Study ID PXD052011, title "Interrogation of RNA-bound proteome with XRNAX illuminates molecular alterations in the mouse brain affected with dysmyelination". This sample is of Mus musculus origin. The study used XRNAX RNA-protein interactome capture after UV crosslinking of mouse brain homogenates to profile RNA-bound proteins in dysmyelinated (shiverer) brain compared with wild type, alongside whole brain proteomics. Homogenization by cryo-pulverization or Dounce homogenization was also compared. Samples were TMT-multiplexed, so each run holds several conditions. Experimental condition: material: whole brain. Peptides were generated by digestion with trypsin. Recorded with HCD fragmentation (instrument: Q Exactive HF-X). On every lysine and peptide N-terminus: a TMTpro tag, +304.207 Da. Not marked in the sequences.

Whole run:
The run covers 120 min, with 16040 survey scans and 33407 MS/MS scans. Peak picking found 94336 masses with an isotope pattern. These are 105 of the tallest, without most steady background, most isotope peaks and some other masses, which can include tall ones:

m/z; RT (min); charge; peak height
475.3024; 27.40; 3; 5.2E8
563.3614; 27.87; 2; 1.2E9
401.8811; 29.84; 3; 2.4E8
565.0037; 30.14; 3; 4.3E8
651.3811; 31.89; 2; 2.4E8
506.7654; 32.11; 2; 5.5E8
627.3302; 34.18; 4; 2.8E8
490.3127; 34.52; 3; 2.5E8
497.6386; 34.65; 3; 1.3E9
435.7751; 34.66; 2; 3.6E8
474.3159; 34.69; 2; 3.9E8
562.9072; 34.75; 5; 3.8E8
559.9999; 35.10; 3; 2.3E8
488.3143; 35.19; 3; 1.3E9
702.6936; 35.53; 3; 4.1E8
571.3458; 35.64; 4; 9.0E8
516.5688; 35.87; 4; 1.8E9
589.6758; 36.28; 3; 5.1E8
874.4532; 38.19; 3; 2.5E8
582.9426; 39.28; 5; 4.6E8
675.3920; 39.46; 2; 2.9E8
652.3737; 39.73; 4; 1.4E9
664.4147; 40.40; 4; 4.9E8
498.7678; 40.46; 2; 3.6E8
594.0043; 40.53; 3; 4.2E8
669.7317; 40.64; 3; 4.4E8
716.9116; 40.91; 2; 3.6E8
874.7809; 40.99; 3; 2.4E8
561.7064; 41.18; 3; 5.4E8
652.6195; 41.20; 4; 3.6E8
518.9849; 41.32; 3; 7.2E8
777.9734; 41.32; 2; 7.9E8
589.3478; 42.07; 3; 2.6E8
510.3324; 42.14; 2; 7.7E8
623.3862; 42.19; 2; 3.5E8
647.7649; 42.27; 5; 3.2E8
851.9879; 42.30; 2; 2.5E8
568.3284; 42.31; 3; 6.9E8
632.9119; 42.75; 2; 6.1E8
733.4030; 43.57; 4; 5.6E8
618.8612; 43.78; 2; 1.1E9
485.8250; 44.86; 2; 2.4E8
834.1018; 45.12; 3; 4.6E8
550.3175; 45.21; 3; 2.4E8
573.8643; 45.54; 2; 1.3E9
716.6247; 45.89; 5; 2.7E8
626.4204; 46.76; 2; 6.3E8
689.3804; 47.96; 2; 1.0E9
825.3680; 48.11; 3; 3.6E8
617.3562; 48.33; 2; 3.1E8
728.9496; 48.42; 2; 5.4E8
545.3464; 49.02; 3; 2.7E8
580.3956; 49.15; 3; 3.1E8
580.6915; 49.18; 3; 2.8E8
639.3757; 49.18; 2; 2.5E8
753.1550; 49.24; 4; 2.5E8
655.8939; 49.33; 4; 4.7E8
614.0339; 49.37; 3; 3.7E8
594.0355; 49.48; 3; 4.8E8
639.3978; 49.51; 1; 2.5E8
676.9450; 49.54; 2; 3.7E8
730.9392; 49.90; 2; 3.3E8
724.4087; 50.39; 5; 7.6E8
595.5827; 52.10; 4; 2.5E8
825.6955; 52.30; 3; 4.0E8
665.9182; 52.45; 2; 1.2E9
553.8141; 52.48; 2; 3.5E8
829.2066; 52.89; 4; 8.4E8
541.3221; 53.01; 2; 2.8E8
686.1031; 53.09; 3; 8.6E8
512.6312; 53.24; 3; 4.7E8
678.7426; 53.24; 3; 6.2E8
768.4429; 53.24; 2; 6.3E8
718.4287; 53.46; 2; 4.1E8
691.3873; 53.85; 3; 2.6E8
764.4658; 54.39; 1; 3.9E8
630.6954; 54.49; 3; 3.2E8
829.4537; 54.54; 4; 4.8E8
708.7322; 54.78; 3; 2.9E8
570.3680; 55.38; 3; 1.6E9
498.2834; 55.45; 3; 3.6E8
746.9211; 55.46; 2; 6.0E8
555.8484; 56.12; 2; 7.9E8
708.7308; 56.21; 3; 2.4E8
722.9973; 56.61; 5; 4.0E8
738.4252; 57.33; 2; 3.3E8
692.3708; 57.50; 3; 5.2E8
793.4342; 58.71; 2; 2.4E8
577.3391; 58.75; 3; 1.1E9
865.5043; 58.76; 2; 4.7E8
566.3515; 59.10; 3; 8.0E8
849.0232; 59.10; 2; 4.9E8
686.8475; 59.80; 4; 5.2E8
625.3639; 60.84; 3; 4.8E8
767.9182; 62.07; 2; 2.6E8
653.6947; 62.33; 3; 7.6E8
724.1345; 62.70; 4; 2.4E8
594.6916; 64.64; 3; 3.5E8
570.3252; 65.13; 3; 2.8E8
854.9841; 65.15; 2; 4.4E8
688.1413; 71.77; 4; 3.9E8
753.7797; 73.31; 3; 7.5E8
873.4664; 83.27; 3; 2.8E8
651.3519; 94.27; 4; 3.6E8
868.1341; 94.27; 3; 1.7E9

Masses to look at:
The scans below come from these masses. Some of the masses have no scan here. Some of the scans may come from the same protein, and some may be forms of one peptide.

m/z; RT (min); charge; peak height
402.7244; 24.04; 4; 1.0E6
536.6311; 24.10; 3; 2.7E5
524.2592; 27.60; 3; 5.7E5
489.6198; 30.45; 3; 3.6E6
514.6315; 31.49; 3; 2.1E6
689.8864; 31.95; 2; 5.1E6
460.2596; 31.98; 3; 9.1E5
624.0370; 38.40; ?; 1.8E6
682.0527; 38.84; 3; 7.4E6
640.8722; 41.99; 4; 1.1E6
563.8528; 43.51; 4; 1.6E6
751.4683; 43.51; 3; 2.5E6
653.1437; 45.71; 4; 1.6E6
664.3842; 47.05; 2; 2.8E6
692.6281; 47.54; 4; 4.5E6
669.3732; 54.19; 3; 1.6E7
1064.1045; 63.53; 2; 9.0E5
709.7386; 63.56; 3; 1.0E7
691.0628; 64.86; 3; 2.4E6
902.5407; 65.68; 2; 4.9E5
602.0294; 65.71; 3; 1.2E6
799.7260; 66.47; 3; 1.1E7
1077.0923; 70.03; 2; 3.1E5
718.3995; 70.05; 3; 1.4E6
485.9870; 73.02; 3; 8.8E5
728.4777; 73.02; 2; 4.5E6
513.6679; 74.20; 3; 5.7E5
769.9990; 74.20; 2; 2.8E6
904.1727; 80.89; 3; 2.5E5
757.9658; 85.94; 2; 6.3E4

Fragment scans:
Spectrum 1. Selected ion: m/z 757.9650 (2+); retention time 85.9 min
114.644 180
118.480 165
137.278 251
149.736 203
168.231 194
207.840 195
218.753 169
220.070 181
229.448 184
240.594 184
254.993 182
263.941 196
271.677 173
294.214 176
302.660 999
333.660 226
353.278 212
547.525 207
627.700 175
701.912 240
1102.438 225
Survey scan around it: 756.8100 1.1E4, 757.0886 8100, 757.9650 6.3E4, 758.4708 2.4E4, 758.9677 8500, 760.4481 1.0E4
Fragment assignments: none
Best match: not identified

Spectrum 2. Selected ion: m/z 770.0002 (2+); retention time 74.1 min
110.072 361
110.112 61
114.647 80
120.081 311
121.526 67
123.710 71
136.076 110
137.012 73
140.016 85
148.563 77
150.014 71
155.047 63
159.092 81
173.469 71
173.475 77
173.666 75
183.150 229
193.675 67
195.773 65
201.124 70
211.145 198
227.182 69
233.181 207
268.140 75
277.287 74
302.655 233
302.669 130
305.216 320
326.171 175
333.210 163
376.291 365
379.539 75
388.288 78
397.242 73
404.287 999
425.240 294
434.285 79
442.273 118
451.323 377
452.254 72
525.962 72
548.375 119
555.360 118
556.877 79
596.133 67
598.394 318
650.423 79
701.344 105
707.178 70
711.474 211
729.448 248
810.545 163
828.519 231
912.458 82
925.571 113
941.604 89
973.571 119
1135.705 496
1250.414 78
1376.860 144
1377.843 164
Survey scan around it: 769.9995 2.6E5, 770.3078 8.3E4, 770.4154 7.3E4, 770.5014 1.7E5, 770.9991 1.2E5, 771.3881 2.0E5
Fragment assignments: 451.323 is y1 +K, 598.394 is y2 +F, 711.474 is y3 +I, 810.545 is y4 +V, 925.571 is y5 +D, 1135.705 is y7 +PL, 404.287 is b1 +V, 729.448 is b4 +PLD, 828.519 is b5 +V, 941.604 is b6 +I, 376.291 is a1, 183.150 is internal-PL-CO, 211.145 is internal-PL, 326.171 is internal-PLD, 425.240 is internal-PLDV, 120.081 is imm(F), 305.216 is intact tag
Best match: VPLDVIFK
Estimated probability: 99%
Not ruled out: none in contention
From: Lysosome-associated membrane glycoprotein 2 (Lamp2, P17047)

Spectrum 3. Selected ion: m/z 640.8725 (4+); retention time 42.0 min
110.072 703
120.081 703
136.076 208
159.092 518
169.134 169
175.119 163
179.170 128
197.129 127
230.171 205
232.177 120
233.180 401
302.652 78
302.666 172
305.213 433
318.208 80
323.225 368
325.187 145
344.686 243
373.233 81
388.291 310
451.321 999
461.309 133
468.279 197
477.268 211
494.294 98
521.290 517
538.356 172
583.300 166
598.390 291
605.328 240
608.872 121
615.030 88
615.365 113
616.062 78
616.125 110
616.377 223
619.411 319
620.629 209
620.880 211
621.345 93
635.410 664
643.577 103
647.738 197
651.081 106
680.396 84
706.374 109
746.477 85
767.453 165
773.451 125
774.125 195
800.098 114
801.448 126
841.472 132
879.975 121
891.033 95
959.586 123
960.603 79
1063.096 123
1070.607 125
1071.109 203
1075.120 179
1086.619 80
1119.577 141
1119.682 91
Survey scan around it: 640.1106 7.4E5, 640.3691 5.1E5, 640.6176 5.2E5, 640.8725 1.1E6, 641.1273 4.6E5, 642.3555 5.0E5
Fragment assignments: 451.321 is y1 +K, 538.356 is y2 +S, 635.410 is y3 +P, 318.208 is y3^2+, 959.586 is y6 +PVQ, 477.268 is b2 +GD, 605.328 is b3 +Q, 706.374 is b4 +T, 801.448 is b9^2+, 373.233 is y4-H2O^2+, 325.187 is internal-PVQ, 120.081 is imm(F)
Best match: GDQTQSTFKPVQPSK
Estimated probability: 99%
Not ruled out: none in contention
From: E3 ubiquitin/ISG15 ligase TRIM25 (Trim25, Q61510)

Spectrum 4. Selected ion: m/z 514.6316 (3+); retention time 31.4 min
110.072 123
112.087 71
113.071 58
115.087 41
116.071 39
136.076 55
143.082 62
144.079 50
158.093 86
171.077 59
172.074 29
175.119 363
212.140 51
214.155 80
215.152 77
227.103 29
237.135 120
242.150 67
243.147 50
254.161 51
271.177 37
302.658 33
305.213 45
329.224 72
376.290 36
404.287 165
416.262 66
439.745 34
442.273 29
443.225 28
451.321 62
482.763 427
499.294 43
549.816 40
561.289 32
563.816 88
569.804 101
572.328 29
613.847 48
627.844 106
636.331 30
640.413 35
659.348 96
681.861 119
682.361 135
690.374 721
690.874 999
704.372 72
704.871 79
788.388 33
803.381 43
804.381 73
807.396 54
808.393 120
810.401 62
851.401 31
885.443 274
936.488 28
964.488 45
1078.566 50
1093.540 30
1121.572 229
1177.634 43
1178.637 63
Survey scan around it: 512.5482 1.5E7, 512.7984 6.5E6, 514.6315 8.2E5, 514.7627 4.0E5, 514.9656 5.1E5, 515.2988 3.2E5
Fragment assignments: 175.119 is y1 +R, 416.262 is y3 +QL, 659.348 is y5 +NE, 788.388 is y6 +E, 885.443 is y7 +P, 443.225 is y7^2+, 569.804 is y9^2+ +PR, 404.287 is b1 +V, 329.224 is b3^2+ +PR, 442.273 is b5^2+ +PE, 499.294 is b6^2+ +N, 563.816 is b7^2+ +E, 627.844 is b8^2+ +Q, 158.093 is y1-NH3, 271.177 is y2-NH3, 1121.572 is y9-NH3, 561.289 is y9-NH3^2+, 640.413 is b3-NH3, 376.290 is a1, 112.087 is imm(R-NH3), 305.213 is intact tag
Best match: VPRPENEQLR
Estimated probability: 99%
Not ruled out: none in contention
From: Protein LSM14 homolog A (Lsm14a, Q8K2F8)

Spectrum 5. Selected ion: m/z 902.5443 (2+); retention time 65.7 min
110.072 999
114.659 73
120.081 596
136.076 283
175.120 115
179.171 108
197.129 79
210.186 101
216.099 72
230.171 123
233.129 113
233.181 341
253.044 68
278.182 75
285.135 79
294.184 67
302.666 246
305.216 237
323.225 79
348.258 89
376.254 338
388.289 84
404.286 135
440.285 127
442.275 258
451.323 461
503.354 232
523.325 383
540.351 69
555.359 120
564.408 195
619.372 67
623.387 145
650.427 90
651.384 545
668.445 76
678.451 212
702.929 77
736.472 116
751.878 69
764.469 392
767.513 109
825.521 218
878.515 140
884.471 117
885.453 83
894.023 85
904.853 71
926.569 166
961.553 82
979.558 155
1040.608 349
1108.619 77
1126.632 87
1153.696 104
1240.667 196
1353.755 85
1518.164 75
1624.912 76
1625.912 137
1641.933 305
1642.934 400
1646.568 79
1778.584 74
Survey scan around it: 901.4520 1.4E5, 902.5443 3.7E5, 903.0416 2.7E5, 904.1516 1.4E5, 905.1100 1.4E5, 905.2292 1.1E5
Fragment assignments: 451.323 is y1 +K, 564.408 is y2 +L, 678.451 is y3 +N, 825.521 is y4 +F, 926.569 is y5 +T, 1040.608 is y6 +N, 1153.696 is y7 +I, 376.254 is b1 +A, 523.325 is b2 +F, 651.384 is b3 +Q, 764.469 is b4 +I, 878.515 is b5 +N, 979.558 is b6 +T, 1126.632 is b7 +F, 1240.667 is b8 +N, 1353.755 is b9 +L, 961.553 is b6-H2O, 1108.619 is b7-H2O, 348.258 is a1, 623.387 is a3, 736.472 is a4, 894.023 is parent-NH3^2+, 216.099 is internal-NT, 120.081 is imm(F), 305.216 is intact tag
Best match: AFQINTFNLK
Estimated probability: 90%
Not ruled out: none in contention
From: Lysosome-associated membrane glycoprotein 2 (Lamp2, P17047)

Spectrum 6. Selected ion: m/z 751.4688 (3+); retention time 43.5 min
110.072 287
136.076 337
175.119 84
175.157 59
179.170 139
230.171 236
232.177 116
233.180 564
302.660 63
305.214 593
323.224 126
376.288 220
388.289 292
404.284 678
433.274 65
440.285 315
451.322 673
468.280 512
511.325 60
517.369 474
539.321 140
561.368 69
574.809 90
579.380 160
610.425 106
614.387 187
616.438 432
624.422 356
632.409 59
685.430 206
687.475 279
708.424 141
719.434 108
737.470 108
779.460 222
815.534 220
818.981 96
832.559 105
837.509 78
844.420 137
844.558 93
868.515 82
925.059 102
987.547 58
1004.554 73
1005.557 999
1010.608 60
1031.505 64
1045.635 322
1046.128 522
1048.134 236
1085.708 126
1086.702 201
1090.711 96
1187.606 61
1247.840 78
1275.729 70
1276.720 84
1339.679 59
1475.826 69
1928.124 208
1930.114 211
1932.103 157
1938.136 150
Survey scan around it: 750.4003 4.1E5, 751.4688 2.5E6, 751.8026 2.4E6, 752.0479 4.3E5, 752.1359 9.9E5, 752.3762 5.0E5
Fragment assignments: 451.322 is y1 +K, 579.380 is y2 +Q, 708.424 is y3 +E, 779.460 is y4 +A, 1005.557 is y6 +PE, 719.434 is y7^2+ +K, 818.981 is y9^2+ +AQ, 868.515 is y10^2+ +V, 925.059 is y11^2+ +I, 404.284 is b1 +V, 517.369 is b2 +I, 616.438 is b3 +V, 687.475 is b4 +A, 815.534 is b5 +Q, 1247.840 is b6 +K, 624.422 is b6^2+, 737.470 is b8^2+ +PE, 837.509 is b10^2+ +AE, 561.368 is y2-H2O, 987.547 is y6-H2O, 376.288 is a1, 632.409 is internal-AQK, 305.214 is intact tag
Best match: VIVAQKPEAEQK
Estimated probability: 99%
Not ruled out: none in contention
From: Pre-mRNA-splicing factor CWC22 homolog (Cwc22, Q8C5N3)

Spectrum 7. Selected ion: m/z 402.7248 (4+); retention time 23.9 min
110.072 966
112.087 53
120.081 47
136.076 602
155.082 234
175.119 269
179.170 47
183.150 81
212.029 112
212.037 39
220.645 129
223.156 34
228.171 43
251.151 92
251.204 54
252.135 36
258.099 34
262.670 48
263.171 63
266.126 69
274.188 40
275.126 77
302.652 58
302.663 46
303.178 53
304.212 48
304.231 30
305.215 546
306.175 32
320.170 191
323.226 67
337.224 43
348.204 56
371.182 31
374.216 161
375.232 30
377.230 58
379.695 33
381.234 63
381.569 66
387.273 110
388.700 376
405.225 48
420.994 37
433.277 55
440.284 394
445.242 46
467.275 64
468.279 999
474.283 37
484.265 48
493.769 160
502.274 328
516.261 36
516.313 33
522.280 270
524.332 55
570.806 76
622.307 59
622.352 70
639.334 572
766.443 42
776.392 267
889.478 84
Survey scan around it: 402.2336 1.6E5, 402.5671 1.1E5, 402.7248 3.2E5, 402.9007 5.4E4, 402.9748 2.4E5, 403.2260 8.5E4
Fragment assignments: 175.119 is y1 +R, 303.178 is y2 +Q, 374.216 is y3 +A, 502.274 is y4 +Q, 639.334 is y5 +H, 320.170 is y5^2+, 776.392 is y6 +H, 388.700 is y6^2+, 889.478 is y7 +L, 445.242 is y7^2+, 493.769 is y8^2+ +P, 522.280 is y9^2+ +G, 570.806 is y10^2+ +P, 468.279 is b1 +Y, 622.352 is b3 +PG, 484.265 is y4-H2O, 622.307 is y5-NH3, 440.284 is a1, 155.082 is internal-PG, 223.156 is internal-LH-CO, 251.151 is internal-LH, 252.135 is internal-PGP, 266.126 is internal-HQ, 275.126 is internal-HH, 348.204 is internal-PLH, 405.225 is internal-GPLH, 110.072 is imm(H), 112.087 is imm(R-NH3), 136.076 is imm(Y), 305.215 is intact tag
Best match: YPGPLHHQAQR
Estimated probability: 99%
Not ruled out: none in contention
From: ELAV-like protein 4 (Elavl4, Q61701)

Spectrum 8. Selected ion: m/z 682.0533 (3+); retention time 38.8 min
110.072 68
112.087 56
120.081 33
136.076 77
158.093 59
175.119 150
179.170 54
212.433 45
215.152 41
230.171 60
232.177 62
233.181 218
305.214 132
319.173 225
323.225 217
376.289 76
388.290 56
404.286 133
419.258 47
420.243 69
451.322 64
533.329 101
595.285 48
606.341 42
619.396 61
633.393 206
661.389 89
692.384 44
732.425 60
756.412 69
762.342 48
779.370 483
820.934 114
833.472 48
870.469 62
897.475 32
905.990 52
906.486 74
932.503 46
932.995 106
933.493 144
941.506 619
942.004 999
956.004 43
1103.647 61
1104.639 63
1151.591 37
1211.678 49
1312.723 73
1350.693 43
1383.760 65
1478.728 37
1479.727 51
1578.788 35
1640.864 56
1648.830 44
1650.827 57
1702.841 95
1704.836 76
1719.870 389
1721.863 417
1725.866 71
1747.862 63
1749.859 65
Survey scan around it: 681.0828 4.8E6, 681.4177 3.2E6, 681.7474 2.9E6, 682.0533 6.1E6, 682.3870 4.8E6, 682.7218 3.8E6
Fragment assignments: 175.119 is y1 +R, 319.173 is y3 +SG, 595.285 is y5 +FE, 779.370 is y7 +PS, 1211.678 is y8 +K, 606.341 is y8^2+, 1312.723 is y9 +T, 1383.760 is y10 +A, 692.384 is y10^2+, 756.412 is y11^2+ +Q, 1640.864 is y12 +E, 820.934 is y12^2+, 404.286 is b1 +V, 533.329 is b2 +E, 661.389 is b3 +Q, 732.425 is b4 +A, 833.472 is b5 +T, 633.393 is b6^2+ +K, 158.093 is y1-NH3, 762.342 is y7-NH3, 376.289 is a1, 112.087 is imm(R-NH3), 120.081 is imm(F), 305.214 is intact tag
Best match: VEQATKPSFESGR
Estimated probability: 99%
Not ruled out: none in contention
From: RNA binding motif protein, X-linked-like-1 (Rbmxl1, Q91VM5) (or a close relative)

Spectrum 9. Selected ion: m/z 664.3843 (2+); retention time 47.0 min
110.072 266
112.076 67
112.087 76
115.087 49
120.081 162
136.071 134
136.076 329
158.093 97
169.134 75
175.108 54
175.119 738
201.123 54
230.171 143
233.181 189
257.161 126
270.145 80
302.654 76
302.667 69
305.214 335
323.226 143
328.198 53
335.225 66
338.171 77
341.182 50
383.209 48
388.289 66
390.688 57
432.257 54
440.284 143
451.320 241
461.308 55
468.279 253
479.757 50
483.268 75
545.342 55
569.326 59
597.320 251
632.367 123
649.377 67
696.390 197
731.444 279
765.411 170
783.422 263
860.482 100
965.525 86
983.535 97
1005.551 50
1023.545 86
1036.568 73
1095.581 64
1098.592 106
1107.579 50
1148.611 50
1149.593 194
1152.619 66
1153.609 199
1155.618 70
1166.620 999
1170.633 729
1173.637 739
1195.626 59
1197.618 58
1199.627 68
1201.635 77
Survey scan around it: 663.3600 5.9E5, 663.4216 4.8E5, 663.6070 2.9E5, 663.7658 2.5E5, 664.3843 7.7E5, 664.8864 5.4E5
Fragment assignments: 175.119 is y1 +R, 432.257 is y4 +SAV, 545.342 is y5 +I, 731.444 is y7 +VS, 860.482 is y8 +E, 468.279 is b1 +Y, 597.320 is b2 +E, 696.390 is b3 +V, 783.422 is b4 +S, 983.535 is b6 +IS, 158.093 is y1-NH3, 257.161 is y2-NH3, 328.198 is y3-NH3, 765.411 is b4-H2O, 965.525 is b6-H2O, 1036.568 is b7-H2O, 440.284 is a1, 569.326 is a2, 112.087 is imm(R-NH3), 136.076 is imm(Y), 305.214 is intact tag
Best match: YEVSISAVR
Estimated probability: 99%
Not ruled out: none in contention
From: Tenascin-R (Tnr, Q8BYI9)

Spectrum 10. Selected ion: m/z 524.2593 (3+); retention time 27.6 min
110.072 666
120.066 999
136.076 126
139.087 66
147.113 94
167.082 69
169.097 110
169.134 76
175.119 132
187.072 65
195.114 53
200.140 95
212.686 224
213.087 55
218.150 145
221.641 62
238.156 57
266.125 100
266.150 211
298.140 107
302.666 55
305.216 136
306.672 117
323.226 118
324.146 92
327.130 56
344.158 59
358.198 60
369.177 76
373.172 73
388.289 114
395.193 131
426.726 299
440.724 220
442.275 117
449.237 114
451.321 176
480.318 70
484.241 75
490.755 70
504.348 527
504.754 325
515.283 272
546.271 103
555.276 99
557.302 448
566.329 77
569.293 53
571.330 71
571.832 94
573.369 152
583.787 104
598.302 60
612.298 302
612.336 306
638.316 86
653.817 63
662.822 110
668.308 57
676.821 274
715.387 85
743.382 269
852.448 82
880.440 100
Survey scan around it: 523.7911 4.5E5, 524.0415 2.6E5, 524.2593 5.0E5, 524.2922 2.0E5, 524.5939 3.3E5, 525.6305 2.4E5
Fragment assignments: 120.066 is y1 +T, 442.275 is b1 +H, 221.641 is b1^2+, 557.302 is b2 +D, 743.382 is b3 +W, 880.440 is b4 +H, 440.724 is b4^2+, 504.754 is b5^2+ +Q, 555.276 is b6^2+ +T, 583.787 is b7^2+ +G, 612.298 is b8^2+ +G, 676.821 is b9^2+ +E, 546.271 is b6-H2O^2+, 668.308 is b9-NH3^2+, 715.387 is a3, 852.448 is a4, 187.072 is internal-GE, 266.125 is internal-HQ, 324.146 is internal-WH, 344.158 is internal-QTGG, 110.072 is imm(H), 305.216 is intact tag
Best match: HDWHQTGGEVT
Estimated probability: 99%
Not ruled out: none in contention
From: Cysteine and histidine-rich domain-containing protein 1 (Chordc1, Q9D1P4)

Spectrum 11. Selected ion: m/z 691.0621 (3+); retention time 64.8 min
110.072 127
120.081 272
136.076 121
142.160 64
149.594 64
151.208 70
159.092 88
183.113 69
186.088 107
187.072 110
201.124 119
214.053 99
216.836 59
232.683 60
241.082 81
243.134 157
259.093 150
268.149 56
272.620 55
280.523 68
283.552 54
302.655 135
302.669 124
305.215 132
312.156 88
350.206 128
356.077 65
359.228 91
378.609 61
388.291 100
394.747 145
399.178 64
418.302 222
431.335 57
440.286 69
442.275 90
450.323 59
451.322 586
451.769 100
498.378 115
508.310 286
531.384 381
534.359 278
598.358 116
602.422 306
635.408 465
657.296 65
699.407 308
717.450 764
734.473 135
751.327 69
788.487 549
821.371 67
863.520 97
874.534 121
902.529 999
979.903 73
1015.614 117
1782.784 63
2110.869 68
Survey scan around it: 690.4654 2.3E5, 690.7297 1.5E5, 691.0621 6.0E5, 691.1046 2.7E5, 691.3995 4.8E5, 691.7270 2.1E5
Fragment assignments: 451.322 is y1 +K, 598.358 is y2 +M(+15.99), 699.407 is y3 +T, 350.206 is y3^2+, 418.302 is b1 +L, 531.384 is b2 +L, 602.422 is b3 +A, 717.450 is b4 +D, 788.487 is b5 +A, 902.529 is b6 +N, 1015.614 is b7 +L, 534.359 is y2-CH4SO, 635.408 is y3-CH4SO, 734.473 is y4-CH4SO, 863.520 is y5-CH4SO, 874.534 is a6, 183.113 is internal-VT-H2O, 186.088 is internal-AN, 187.072 is internal-AD, 201.124 is internal-VT, 241.082 is internal-EE-H2O, 243.134 is internal-LE, 259.093 is internal-EE, 305.215 is intact tag
Best match: LLADANLEEVTM(+15.99)K
Estimated probability: 99%
Not ruled out: none in contention
From: Protein DEK (Dek, Q7TNV0)

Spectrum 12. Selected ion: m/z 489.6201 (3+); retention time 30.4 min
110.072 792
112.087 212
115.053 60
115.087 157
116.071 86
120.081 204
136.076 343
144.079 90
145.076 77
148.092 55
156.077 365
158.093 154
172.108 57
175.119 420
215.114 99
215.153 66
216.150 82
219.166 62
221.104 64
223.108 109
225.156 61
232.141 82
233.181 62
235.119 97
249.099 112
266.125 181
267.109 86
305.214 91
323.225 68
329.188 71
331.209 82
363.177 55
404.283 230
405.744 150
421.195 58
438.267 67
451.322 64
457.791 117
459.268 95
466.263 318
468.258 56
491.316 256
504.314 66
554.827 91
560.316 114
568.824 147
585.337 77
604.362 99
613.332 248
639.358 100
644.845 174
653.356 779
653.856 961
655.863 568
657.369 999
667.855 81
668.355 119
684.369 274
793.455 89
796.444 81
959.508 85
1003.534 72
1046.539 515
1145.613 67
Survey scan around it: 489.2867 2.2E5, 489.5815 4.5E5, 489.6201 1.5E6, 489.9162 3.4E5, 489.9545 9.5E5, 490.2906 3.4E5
Fragment assignments: 175.119 is y1 +R, 232.141 is y2 +G, 331.209 is y3 +V, 459.268 is y4 +Q, 560.316 is y5 +T, 657.369 is y6 +P, 329.188 is y6^2+, 404.283 is b1 +V, 491.316 is b2 +S, 405.744 is b4^2+ +YR, 568.824 is b7^2+ +PTQ, 158.093 is y1-NH3, 215.114 is y2-NH3, 639.358 is y6-H2O, 796.444 is y7-NH3, 959.508 is y8-NH3, 1046.539 is y9-NH3, 793.455 is b4-NH3, 112.087 is imm(R-NH3), 136.076 is imm(Y), 305.214 is intact tag
Best match: VSYRPTQVGR
Estimated probability: 99%
Not ruled out: none in contention
From: Tenascin-R (Tnr, Q8BYI9)

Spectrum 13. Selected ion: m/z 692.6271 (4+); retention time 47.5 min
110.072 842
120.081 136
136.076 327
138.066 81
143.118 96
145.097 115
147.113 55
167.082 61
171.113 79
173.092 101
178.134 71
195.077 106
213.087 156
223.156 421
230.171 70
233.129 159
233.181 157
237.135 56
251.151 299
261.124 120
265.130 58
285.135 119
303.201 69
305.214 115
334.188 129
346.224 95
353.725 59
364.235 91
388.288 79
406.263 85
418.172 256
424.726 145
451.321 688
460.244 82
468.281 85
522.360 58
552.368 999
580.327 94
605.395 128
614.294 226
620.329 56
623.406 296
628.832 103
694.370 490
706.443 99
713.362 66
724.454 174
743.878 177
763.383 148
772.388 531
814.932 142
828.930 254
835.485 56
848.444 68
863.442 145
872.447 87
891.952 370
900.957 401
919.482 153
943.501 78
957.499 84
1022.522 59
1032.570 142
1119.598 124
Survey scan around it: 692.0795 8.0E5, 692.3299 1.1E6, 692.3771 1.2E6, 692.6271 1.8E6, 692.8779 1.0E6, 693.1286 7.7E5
Fragment assignments: 451.321 is y1 +K, 552.368 is y2 +T, 623.406 is y3 +A, 724.454 is y4 +T, 406.263 is b1 +T, 580.327 is b3 +SS, 694.370 is b4 +N, 848.444 is b6 +PG, 919.482 is b7 +A, 1032.570 is b8 +L, 1119.598 is b9 +S, 628.832 is b10^2+ +H, 743.878 is b12^2+ +ET, 772.388 is b13^2+ +G, 828.930 is b14^2+ +L, 872.447 is b15^2+ +S, 900.957 is b16^2+ +G, 957.499 is b17^2+ +L, 605.395 is y3-H2O, 303.201 is y3-H2O^2+, 706.443 is y4-H2O, 353.725 is y4-H2O^2+, 835.485 is y5-H2O, 763.383 is b13-H2O^2+, 863.442 is b15-H2O^2+, 891.952 is b16-H2O^2+, 143.118 is internal-GL-CO, 145.097 is internal-TA-CO, 171.113 is internal-GL, 173.092 is internal-TA, 110.072 is imm(H), 305.214 is intact tag
Best match: TSSNPGALSHETGLSGLETATK with an M+1 precursor
Estimated probability: 99%
Not ruled out: none in contention
From: Oxidation resistance protein 1 (Oxr1, Q4KMM3)

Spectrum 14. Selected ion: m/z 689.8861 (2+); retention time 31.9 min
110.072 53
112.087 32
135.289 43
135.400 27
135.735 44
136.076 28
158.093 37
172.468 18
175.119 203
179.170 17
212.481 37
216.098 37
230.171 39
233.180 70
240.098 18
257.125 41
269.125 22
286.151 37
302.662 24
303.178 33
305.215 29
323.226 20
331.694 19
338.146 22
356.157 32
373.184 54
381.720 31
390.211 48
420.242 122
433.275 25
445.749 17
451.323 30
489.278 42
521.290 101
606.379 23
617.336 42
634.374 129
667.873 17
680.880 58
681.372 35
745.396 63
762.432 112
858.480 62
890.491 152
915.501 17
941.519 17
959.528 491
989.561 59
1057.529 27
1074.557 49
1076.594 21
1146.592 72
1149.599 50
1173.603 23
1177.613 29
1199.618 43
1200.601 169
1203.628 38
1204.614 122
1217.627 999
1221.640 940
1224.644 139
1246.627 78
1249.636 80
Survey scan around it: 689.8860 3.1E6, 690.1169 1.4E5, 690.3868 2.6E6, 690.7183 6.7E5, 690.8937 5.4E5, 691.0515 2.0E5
Fragment assignments: 175.119 is y1 +R, 303.178 is y2 +Q, 390.211 is y3 +S, 489.278 is y4 +V, 617.336 is y5 +Q, 745.396 is y6 +Q, 858.480 is y7 +I, 959.528 is y8 +T, 420.242 is b1 +D, 521.290 is b2 +T, 634.374 is b3 +I, 762.432 is b4 +Q, 890.491 is b5 +Q, 989.561 is b6 +V, 1076.594 is b7 +S, 158.093 is y1-NH3, 286.151 is y2-NH3, 373.184 is y3-NH3, 941.519 is y8-H2O, 606.379 is a3, 680.880 is parent-H2O^2+, 681.372 is parent-NH3^2+, 112.087 is imm(R-NH3), 305.215 is intact tag
Best match: DTIQQVSQR
Estimated probability: 99%
Not ruled out: none in contention
From: Oxidation resistance protein 1 (Oxr1, Q4KMM3)

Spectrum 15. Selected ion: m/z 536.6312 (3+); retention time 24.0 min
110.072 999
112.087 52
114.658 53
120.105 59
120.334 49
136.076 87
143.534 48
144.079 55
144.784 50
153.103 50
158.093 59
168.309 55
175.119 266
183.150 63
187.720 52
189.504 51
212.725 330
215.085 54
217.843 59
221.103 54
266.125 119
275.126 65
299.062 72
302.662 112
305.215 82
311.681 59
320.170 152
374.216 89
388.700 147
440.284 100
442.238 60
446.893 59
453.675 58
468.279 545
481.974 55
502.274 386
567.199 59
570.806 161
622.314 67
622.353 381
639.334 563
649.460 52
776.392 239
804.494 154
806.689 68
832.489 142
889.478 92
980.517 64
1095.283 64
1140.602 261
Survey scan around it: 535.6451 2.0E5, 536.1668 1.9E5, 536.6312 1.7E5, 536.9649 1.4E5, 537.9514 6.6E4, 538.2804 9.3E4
The same neutral mass as scan 7, in a different charge state and at about the same time. Recurring here: scan 7's y3, y4, y5, y5^2+, y6, y6^2+, y7 and y10^2+.
Fragment assignments: 175.119 is y1 +R, 374.216 is y3 +AQ, 502.274 is y4 +Q, 639.334 is y5 +H, 320.170 is y5^2+, 776.392 is y6 +H, 388.700 is y6^2+, 889.478 is y7 +L, 1140.602 is y10 +PGP, 570.806 is y10^2+, 468.279 is b1 +Y, 622.353 is b3 +PG, 832.489 is b5 +PL, 158.093 is y1-NH3, 440.284 is a1, 804.494 is a5, 266.125 is internal-HQ, 275.126 is internal-HH, 110.072 is imm(H), 112.087 is imm(R-NH3), 136.076 is imm(Y), 305.215 is intact tag
Best match: YPGPLHHQAQR
Estimated probability: 99%
Not ruled out: none in contention
From: ELAV-like protein 4 (Elavl4, Q61701)

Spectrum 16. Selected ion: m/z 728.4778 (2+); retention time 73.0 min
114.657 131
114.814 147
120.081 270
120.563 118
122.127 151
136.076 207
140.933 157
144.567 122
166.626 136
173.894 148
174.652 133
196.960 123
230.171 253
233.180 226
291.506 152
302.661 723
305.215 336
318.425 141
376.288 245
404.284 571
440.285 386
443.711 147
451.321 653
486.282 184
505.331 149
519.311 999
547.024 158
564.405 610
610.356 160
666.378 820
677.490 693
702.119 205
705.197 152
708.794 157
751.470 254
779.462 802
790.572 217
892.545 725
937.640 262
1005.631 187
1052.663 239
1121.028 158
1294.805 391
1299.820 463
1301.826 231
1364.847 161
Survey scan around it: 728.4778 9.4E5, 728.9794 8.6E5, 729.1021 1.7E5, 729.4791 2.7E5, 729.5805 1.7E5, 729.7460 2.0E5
Fragment assignments: 451.321 is y1 +K, 564.405 is y2 +L, 677.490 is y3 +L, 790.572 is y4 +I, 937.640 is y5 +F, 1052.663 is y6 +D, 404.284 is b1 +V, 519.311 is b2 +D, 666.378 is b3 +F, 779.462 is b4 +I, 892.545 is b5 +L, 1005.631 is b6 +L, 376.288 is a1, 751.470 is a4, 120.081 is imm(F), 305.215 is intact tag
Best match: VDFILLK
Estimated probability: 99%
Not ruled out: none in contention
From: Tenascin-R (Tnr, Q8BYI9) (or a close relative)

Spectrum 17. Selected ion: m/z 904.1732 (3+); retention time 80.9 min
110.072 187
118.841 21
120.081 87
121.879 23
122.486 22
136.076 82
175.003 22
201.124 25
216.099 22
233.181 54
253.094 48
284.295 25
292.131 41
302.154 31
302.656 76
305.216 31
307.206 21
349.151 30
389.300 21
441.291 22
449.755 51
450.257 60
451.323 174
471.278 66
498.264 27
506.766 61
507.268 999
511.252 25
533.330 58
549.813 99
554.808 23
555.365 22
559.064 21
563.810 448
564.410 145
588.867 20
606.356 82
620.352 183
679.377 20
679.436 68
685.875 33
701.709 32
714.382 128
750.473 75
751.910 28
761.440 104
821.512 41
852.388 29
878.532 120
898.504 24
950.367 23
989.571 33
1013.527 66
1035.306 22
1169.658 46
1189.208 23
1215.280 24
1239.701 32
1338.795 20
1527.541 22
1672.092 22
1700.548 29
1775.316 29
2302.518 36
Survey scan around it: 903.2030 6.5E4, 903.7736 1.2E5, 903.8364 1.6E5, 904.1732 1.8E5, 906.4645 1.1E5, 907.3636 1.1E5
Fragment assignments: 451.323 is y1 +K, 564.410 is y2 +L, 679.436 is y3 +D, 750.473 is y4 +A, 821.512 is y5 +A, 878.532 is y6 +G, 1169.658 is y8 +YQ, 533.330 is b2 +ID, 761.440 is b4 +LD, 898.504 is b5 +H, 449.755 is b5^2+, 1013.527 is b6 +D, 507.268 is b6^2+, 563.810 is b7^2+ +L, 1239.701 is b8 +I, 620.352 is b8^2+, 685.875 is b9^2+ +M, 714.382 is b10^2+ +G, 989.571 is y7-NH3, 498.264 is b6-H2O^2+, 554.808 is b7-H2O^2+, 253.094 is internal-DH, 292.131 is internal-YQ, 302.154 is internal-IMG, 349.151 is internal-YQG, 110.072 is imm(H), 136.076 is imm(Y), 305.216 is intact tag, 450.257 is b5^2+ isotope
Best match: IDLDHDLIMGIYQGAADLK with an M+1 precursor
Estimated probability: 99%
Not ruled out: none in contention
From: E3 ubiquitin/ISG15 ligase TRIM25 (Trim25, Q61510)

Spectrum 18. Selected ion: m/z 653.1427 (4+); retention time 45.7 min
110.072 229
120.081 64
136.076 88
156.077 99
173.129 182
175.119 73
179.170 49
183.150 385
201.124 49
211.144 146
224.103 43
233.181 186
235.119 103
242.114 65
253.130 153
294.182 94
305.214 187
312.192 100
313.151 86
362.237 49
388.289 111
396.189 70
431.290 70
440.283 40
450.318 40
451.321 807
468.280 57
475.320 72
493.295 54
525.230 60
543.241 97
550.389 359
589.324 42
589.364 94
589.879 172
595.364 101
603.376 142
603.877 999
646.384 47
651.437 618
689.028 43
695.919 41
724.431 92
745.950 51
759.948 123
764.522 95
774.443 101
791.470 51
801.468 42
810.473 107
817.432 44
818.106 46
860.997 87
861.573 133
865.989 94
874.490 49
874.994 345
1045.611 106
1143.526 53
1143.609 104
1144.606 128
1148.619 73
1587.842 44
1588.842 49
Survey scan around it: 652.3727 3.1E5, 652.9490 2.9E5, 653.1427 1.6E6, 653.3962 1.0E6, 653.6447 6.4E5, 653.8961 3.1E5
Fragment assignments: 451.321 is y1 +K, 550.389 is y2 +V, 651.437 is y3 +T, 764.522 is y4 +I, 861.573 is y5 +P, 431.290 is y5^2+, 362.237 is b1 +G, 475.320 is b2 +L, 589.364 is b3 +N, 646.384 is b4 +G, 774.443 is b5 +Q, 603.877 is b6^2+ +K, 695.919 is b8^2+ +PS, 724.431 is b9^2+ +G, 759.948 is b10^2+ +A, 810.473 is b11^2+ +T, 874.994 is b12^2+ +E, 595.364 is b6-NH3^2+, 801.468 is b11-H2O^2+, 865.989 is b12-H2O^2+, 173.129 is internal-TV-CO, 183.150 is internal-PI-CO, 201.124 is internal-TV, 211.144 is internal-PI, 224.103 is internal-PSG-H2O, 242.114 is internal-PSG, 294.182 is internal-PIT-H2O, 312.192 is internal-PIT, 313.151 is internal-PSGA, 543.241 is internal-PSGATE, 305.214 is intact tag
Best match: GLNGQKPSGATEPITVK
Estimated probability: 99%
Not ruled out: none in contention
From: ELAV-like protein 4 (Elavl4, Q61701)

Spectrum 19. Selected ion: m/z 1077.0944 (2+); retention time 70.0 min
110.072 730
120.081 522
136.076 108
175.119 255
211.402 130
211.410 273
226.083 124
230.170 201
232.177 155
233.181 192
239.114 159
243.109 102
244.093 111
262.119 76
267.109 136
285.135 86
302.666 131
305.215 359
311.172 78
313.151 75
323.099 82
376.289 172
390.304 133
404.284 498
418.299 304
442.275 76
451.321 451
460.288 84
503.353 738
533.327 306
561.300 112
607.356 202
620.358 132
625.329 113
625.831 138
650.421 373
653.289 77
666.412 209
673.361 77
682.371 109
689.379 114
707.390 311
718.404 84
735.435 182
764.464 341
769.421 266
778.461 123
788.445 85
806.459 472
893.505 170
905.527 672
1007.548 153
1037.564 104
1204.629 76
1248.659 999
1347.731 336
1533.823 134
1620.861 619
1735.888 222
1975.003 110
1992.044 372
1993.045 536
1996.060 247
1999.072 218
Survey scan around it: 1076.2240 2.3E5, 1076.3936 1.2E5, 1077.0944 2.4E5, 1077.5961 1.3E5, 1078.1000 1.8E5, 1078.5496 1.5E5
Fragment assignments: 175.119 is y1 +R, 460.288 is y4 +AIT, 607.356 is y5 +F, 1037.564 is y9, 1248.659 is y11 +PN, 1347.731 is y12 +V, 1533.823 is y14 +SV, 1620.861 is y15 +S, 1735.888 is y16 +D, 418.299 is b1 +L, 533.327 is b2 +D, 620.358 is b3 +S, 707.390 is b4 +S, 806.459 is b5 +V, 905.527 is b6 +V, 442.275 is y4-H2O, 689.379 is b4-H2O, 788.445 is b5-H2O, 390.304 is a1, 778.461 is a5, 311.172 is internal-VPN, 313.151 is internal-PNT, 120.081 is imm(F), 305.215 is intact tag
Best match: LDSSVVPNTVTEFAITR
Estimated probability: 99%
Not ruled out: none in contention
From: Tenascin-R (Tnr, Q8BYI9)

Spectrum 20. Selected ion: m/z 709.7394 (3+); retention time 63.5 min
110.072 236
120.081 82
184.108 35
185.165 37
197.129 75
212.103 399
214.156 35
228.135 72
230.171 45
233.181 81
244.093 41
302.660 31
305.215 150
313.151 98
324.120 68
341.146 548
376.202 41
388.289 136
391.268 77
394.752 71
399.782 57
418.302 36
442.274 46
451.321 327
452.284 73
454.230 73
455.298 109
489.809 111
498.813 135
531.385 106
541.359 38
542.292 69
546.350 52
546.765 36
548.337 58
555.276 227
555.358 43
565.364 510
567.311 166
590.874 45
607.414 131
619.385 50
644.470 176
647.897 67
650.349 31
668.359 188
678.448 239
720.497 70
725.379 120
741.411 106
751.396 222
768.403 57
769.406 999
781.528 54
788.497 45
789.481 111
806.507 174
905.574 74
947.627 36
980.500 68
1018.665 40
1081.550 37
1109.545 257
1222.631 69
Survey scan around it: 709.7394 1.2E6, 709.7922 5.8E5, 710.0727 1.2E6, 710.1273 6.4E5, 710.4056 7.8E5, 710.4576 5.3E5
Fragment assignments: 451.321 is y1 +K, 565.364 is y2 +N, 678.448 is y3 +L, 806.507 is y4 +Q, 905.574 is y5 +V, 1018.665 is y6 +L, 452.284 is b1 +F, 567.311 is b2 +D, 668.359 is b3 +T, 769.406 is b4 +T, 980.500 is b6 +PN, 1109.545 is b7 +E, 1222.631 is b8 +L, 548.337 is y2-NH3, 788.497 is y4-H2O, 789.481 is y4-NH3, 650.349 is b3-H2O, 751.396 is b4-H2O, 741.411 is a4, 1081.550 is a7, 184.108 is internal-PN-CO, 212.103 is internal-PN, 228.135 is internal-VQ, 244.093 is internal-NE, 313.151 is internal-TPN, 341.146 is internal-PNE, 454.230 is internal-PNEL, 120.081 is imm(F), 305.215 is intact tag
Best match: FDTTPNELVQLNK
Estimated probability: 99%
Not ruled out: none in contention
From: Oxidation resistance protein 1 (Oxr1, Q4KMM3)
Further peaks fit a co-eluting peptide: LLIHQSLAGGIIGVK [z=3] - 531.385 is b2, 607.414 is y3, 644.470 is b3, 720.497 is y4, 781.528 is b4, 947.627 is y7

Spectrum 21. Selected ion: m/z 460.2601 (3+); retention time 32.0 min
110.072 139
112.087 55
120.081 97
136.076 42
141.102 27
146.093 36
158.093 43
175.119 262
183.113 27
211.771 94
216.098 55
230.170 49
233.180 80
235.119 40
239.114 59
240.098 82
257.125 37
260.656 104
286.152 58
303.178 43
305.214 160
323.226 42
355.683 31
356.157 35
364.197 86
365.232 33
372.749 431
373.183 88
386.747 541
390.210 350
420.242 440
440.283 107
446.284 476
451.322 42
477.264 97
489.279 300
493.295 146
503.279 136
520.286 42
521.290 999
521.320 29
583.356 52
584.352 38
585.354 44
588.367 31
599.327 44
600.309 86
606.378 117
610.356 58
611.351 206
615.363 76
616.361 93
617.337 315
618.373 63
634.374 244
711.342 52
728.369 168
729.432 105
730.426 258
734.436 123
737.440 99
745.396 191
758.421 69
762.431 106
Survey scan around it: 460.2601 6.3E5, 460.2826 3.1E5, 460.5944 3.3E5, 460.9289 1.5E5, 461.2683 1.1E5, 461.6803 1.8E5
Same neutral mass as scan 14, in a different charge state and at about the same time. The peaks in common include scan 14's b3, b4, y1, y2, y3, y4, y5 and y6.
Fragment assignments: 175.119 is y1 +R, 303.178 is y2 +Q, 390.210 is y3 +S, 489.279 is y4 +V, 617.337 is y5 +Q, 745.396 is y6 +Q, 420.242 is b1 +D, 521.290 is b2 +T, 634.374 is b3 +I, 762.431 is b4 +Q, 158.093 is y1-NH3, 286.152 is y2-NH3, 373.183 is y3-NH3, 599.327 is y5-H2O, 600.309 is y5-NH3, 728.369 is y6-NH3, 364.197 is y6-H2O^2+, 503.279 is b2-H2O, 616.361 is b3-H2O, 493.295 is a2, 606.378 is a3, 734.436 is a4, 216.098 is internal-SQ, 257.125 is internal-QQ, 112.087 is imm(R-NH3), 305.214 is intact tag
Best match: DTIQQVSQR
Estimated probability: 99%
Not ruled out: none in contention
From: Oxidation resistance protein 1 (Oxr1, Q4KMM3)

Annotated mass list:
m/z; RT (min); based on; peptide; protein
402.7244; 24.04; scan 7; YPGPLHHQAQR; Elavl4
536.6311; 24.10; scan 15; YPGPLHHQAQR; Elavl4
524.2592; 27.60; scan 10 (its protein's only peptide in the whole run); HDWHQTGGEVT; Chordc1 (rests on one peptide)
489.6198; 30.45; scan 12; VSYRPTQVGR; Tnr
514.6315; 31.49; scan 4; VPRPENEQLR; Lsm14a
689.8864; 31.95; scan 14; DTIQQVSQR; Oxr1
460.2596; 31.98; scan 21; DTIQQVSQR; Oxr1
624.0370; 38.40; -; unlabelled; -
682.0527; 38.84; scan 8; VEQATKPSFESGR; Rbmxl1 (or a close relative)
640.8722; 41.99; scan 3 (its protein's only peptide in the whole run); GDQTQSTFKPVQPSK; Trim25 (rests on one peptide)
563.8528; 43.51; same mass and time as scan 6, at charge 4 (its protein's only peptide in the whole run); VIVAQKPEAEQK; Cwc22 (rests on one peptide)
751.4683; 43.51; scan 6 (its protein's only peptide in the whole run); VIVAQKPEAEQK; Cwc22 (rests on one peptide)
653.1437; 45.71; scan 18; GLNGQKPSGATEPITVK; Elavl4
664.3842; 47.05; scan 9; YEVSISAVR; Tnr
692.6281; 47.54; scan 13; TSSNPGALSHETGLSGLETATK with an M+1 precursor; Oxr1
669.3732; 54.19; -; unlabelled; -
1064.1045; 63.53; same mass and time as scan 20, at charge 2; FDTTPNELVQLNK; Oxr1
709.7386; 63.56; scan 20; FDTTPNELVQLNK; Oxr1
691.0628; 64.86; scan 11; LLADANLEEVTM(+15.99)K; Dek
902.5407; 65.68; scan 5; AFQINTFNLK; Lamp2
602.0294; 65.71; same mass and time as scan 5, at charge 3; AFQINTFNLK; Lamp2
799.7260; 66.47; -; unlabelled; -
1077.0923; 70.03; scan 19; LDSSVVPNTVTEFAITR; Tnr
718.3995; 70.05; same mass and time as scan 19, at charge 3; LDSSVVPNTVTEFAITR; Tnr
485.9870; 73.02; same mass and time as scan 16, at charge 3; VDFILLK; Tnr (or a close relative)
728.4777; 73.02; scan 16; VDFILLK; Tnr (or a close relative)
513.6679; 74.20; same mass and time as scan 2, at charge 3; VPLDVIFK; Lamp2
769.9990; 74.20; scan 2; VPLDVIFK; Lamp2
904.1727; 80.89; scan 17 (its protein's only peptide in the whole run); IDLDHDLIMGIYQGAADLK with an M+1 precursor; Trim25 (rests on one peptide)
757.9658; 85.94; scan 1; unlabelled; -

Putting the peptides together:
- Scans 2 and 5: 2 peptides of Lysosome-associated membrane glycoprotein 2 (Lamp2, P17047). These scans cover residues 141-148 and 347-356 of its 415 residues.
- Scans 3 and 17: 2 peptides of E3 ubiquitin/ISG15 ligase TRIM25 (Trim25, Q61510). These scans cover residues 326-344 and 368-382 of its 634 residues.
- Scans 7, 15 and 18: 2 peptides of ELAV-like protein 4 (Elavl4, Q61701). These scans cover residues 197-213 and 238-248 of its 385 residues.
- Scans 9, 12, 16 and 19: 4 peptides of Tenascin-R (Tnr, Q8BYI9). These scans cover residues 531-537, 570-578 and 896-922 of its 1358 residues. 1 of the peptides could also come from a close relative.
- Scans 13, 14, 20 and 21: 3 peptides of Oxidation resistance protein 1 (Oxr1, Q4KMM3). These scans cover residues 115-127, 394-415 and 512-520 of its 866 residues.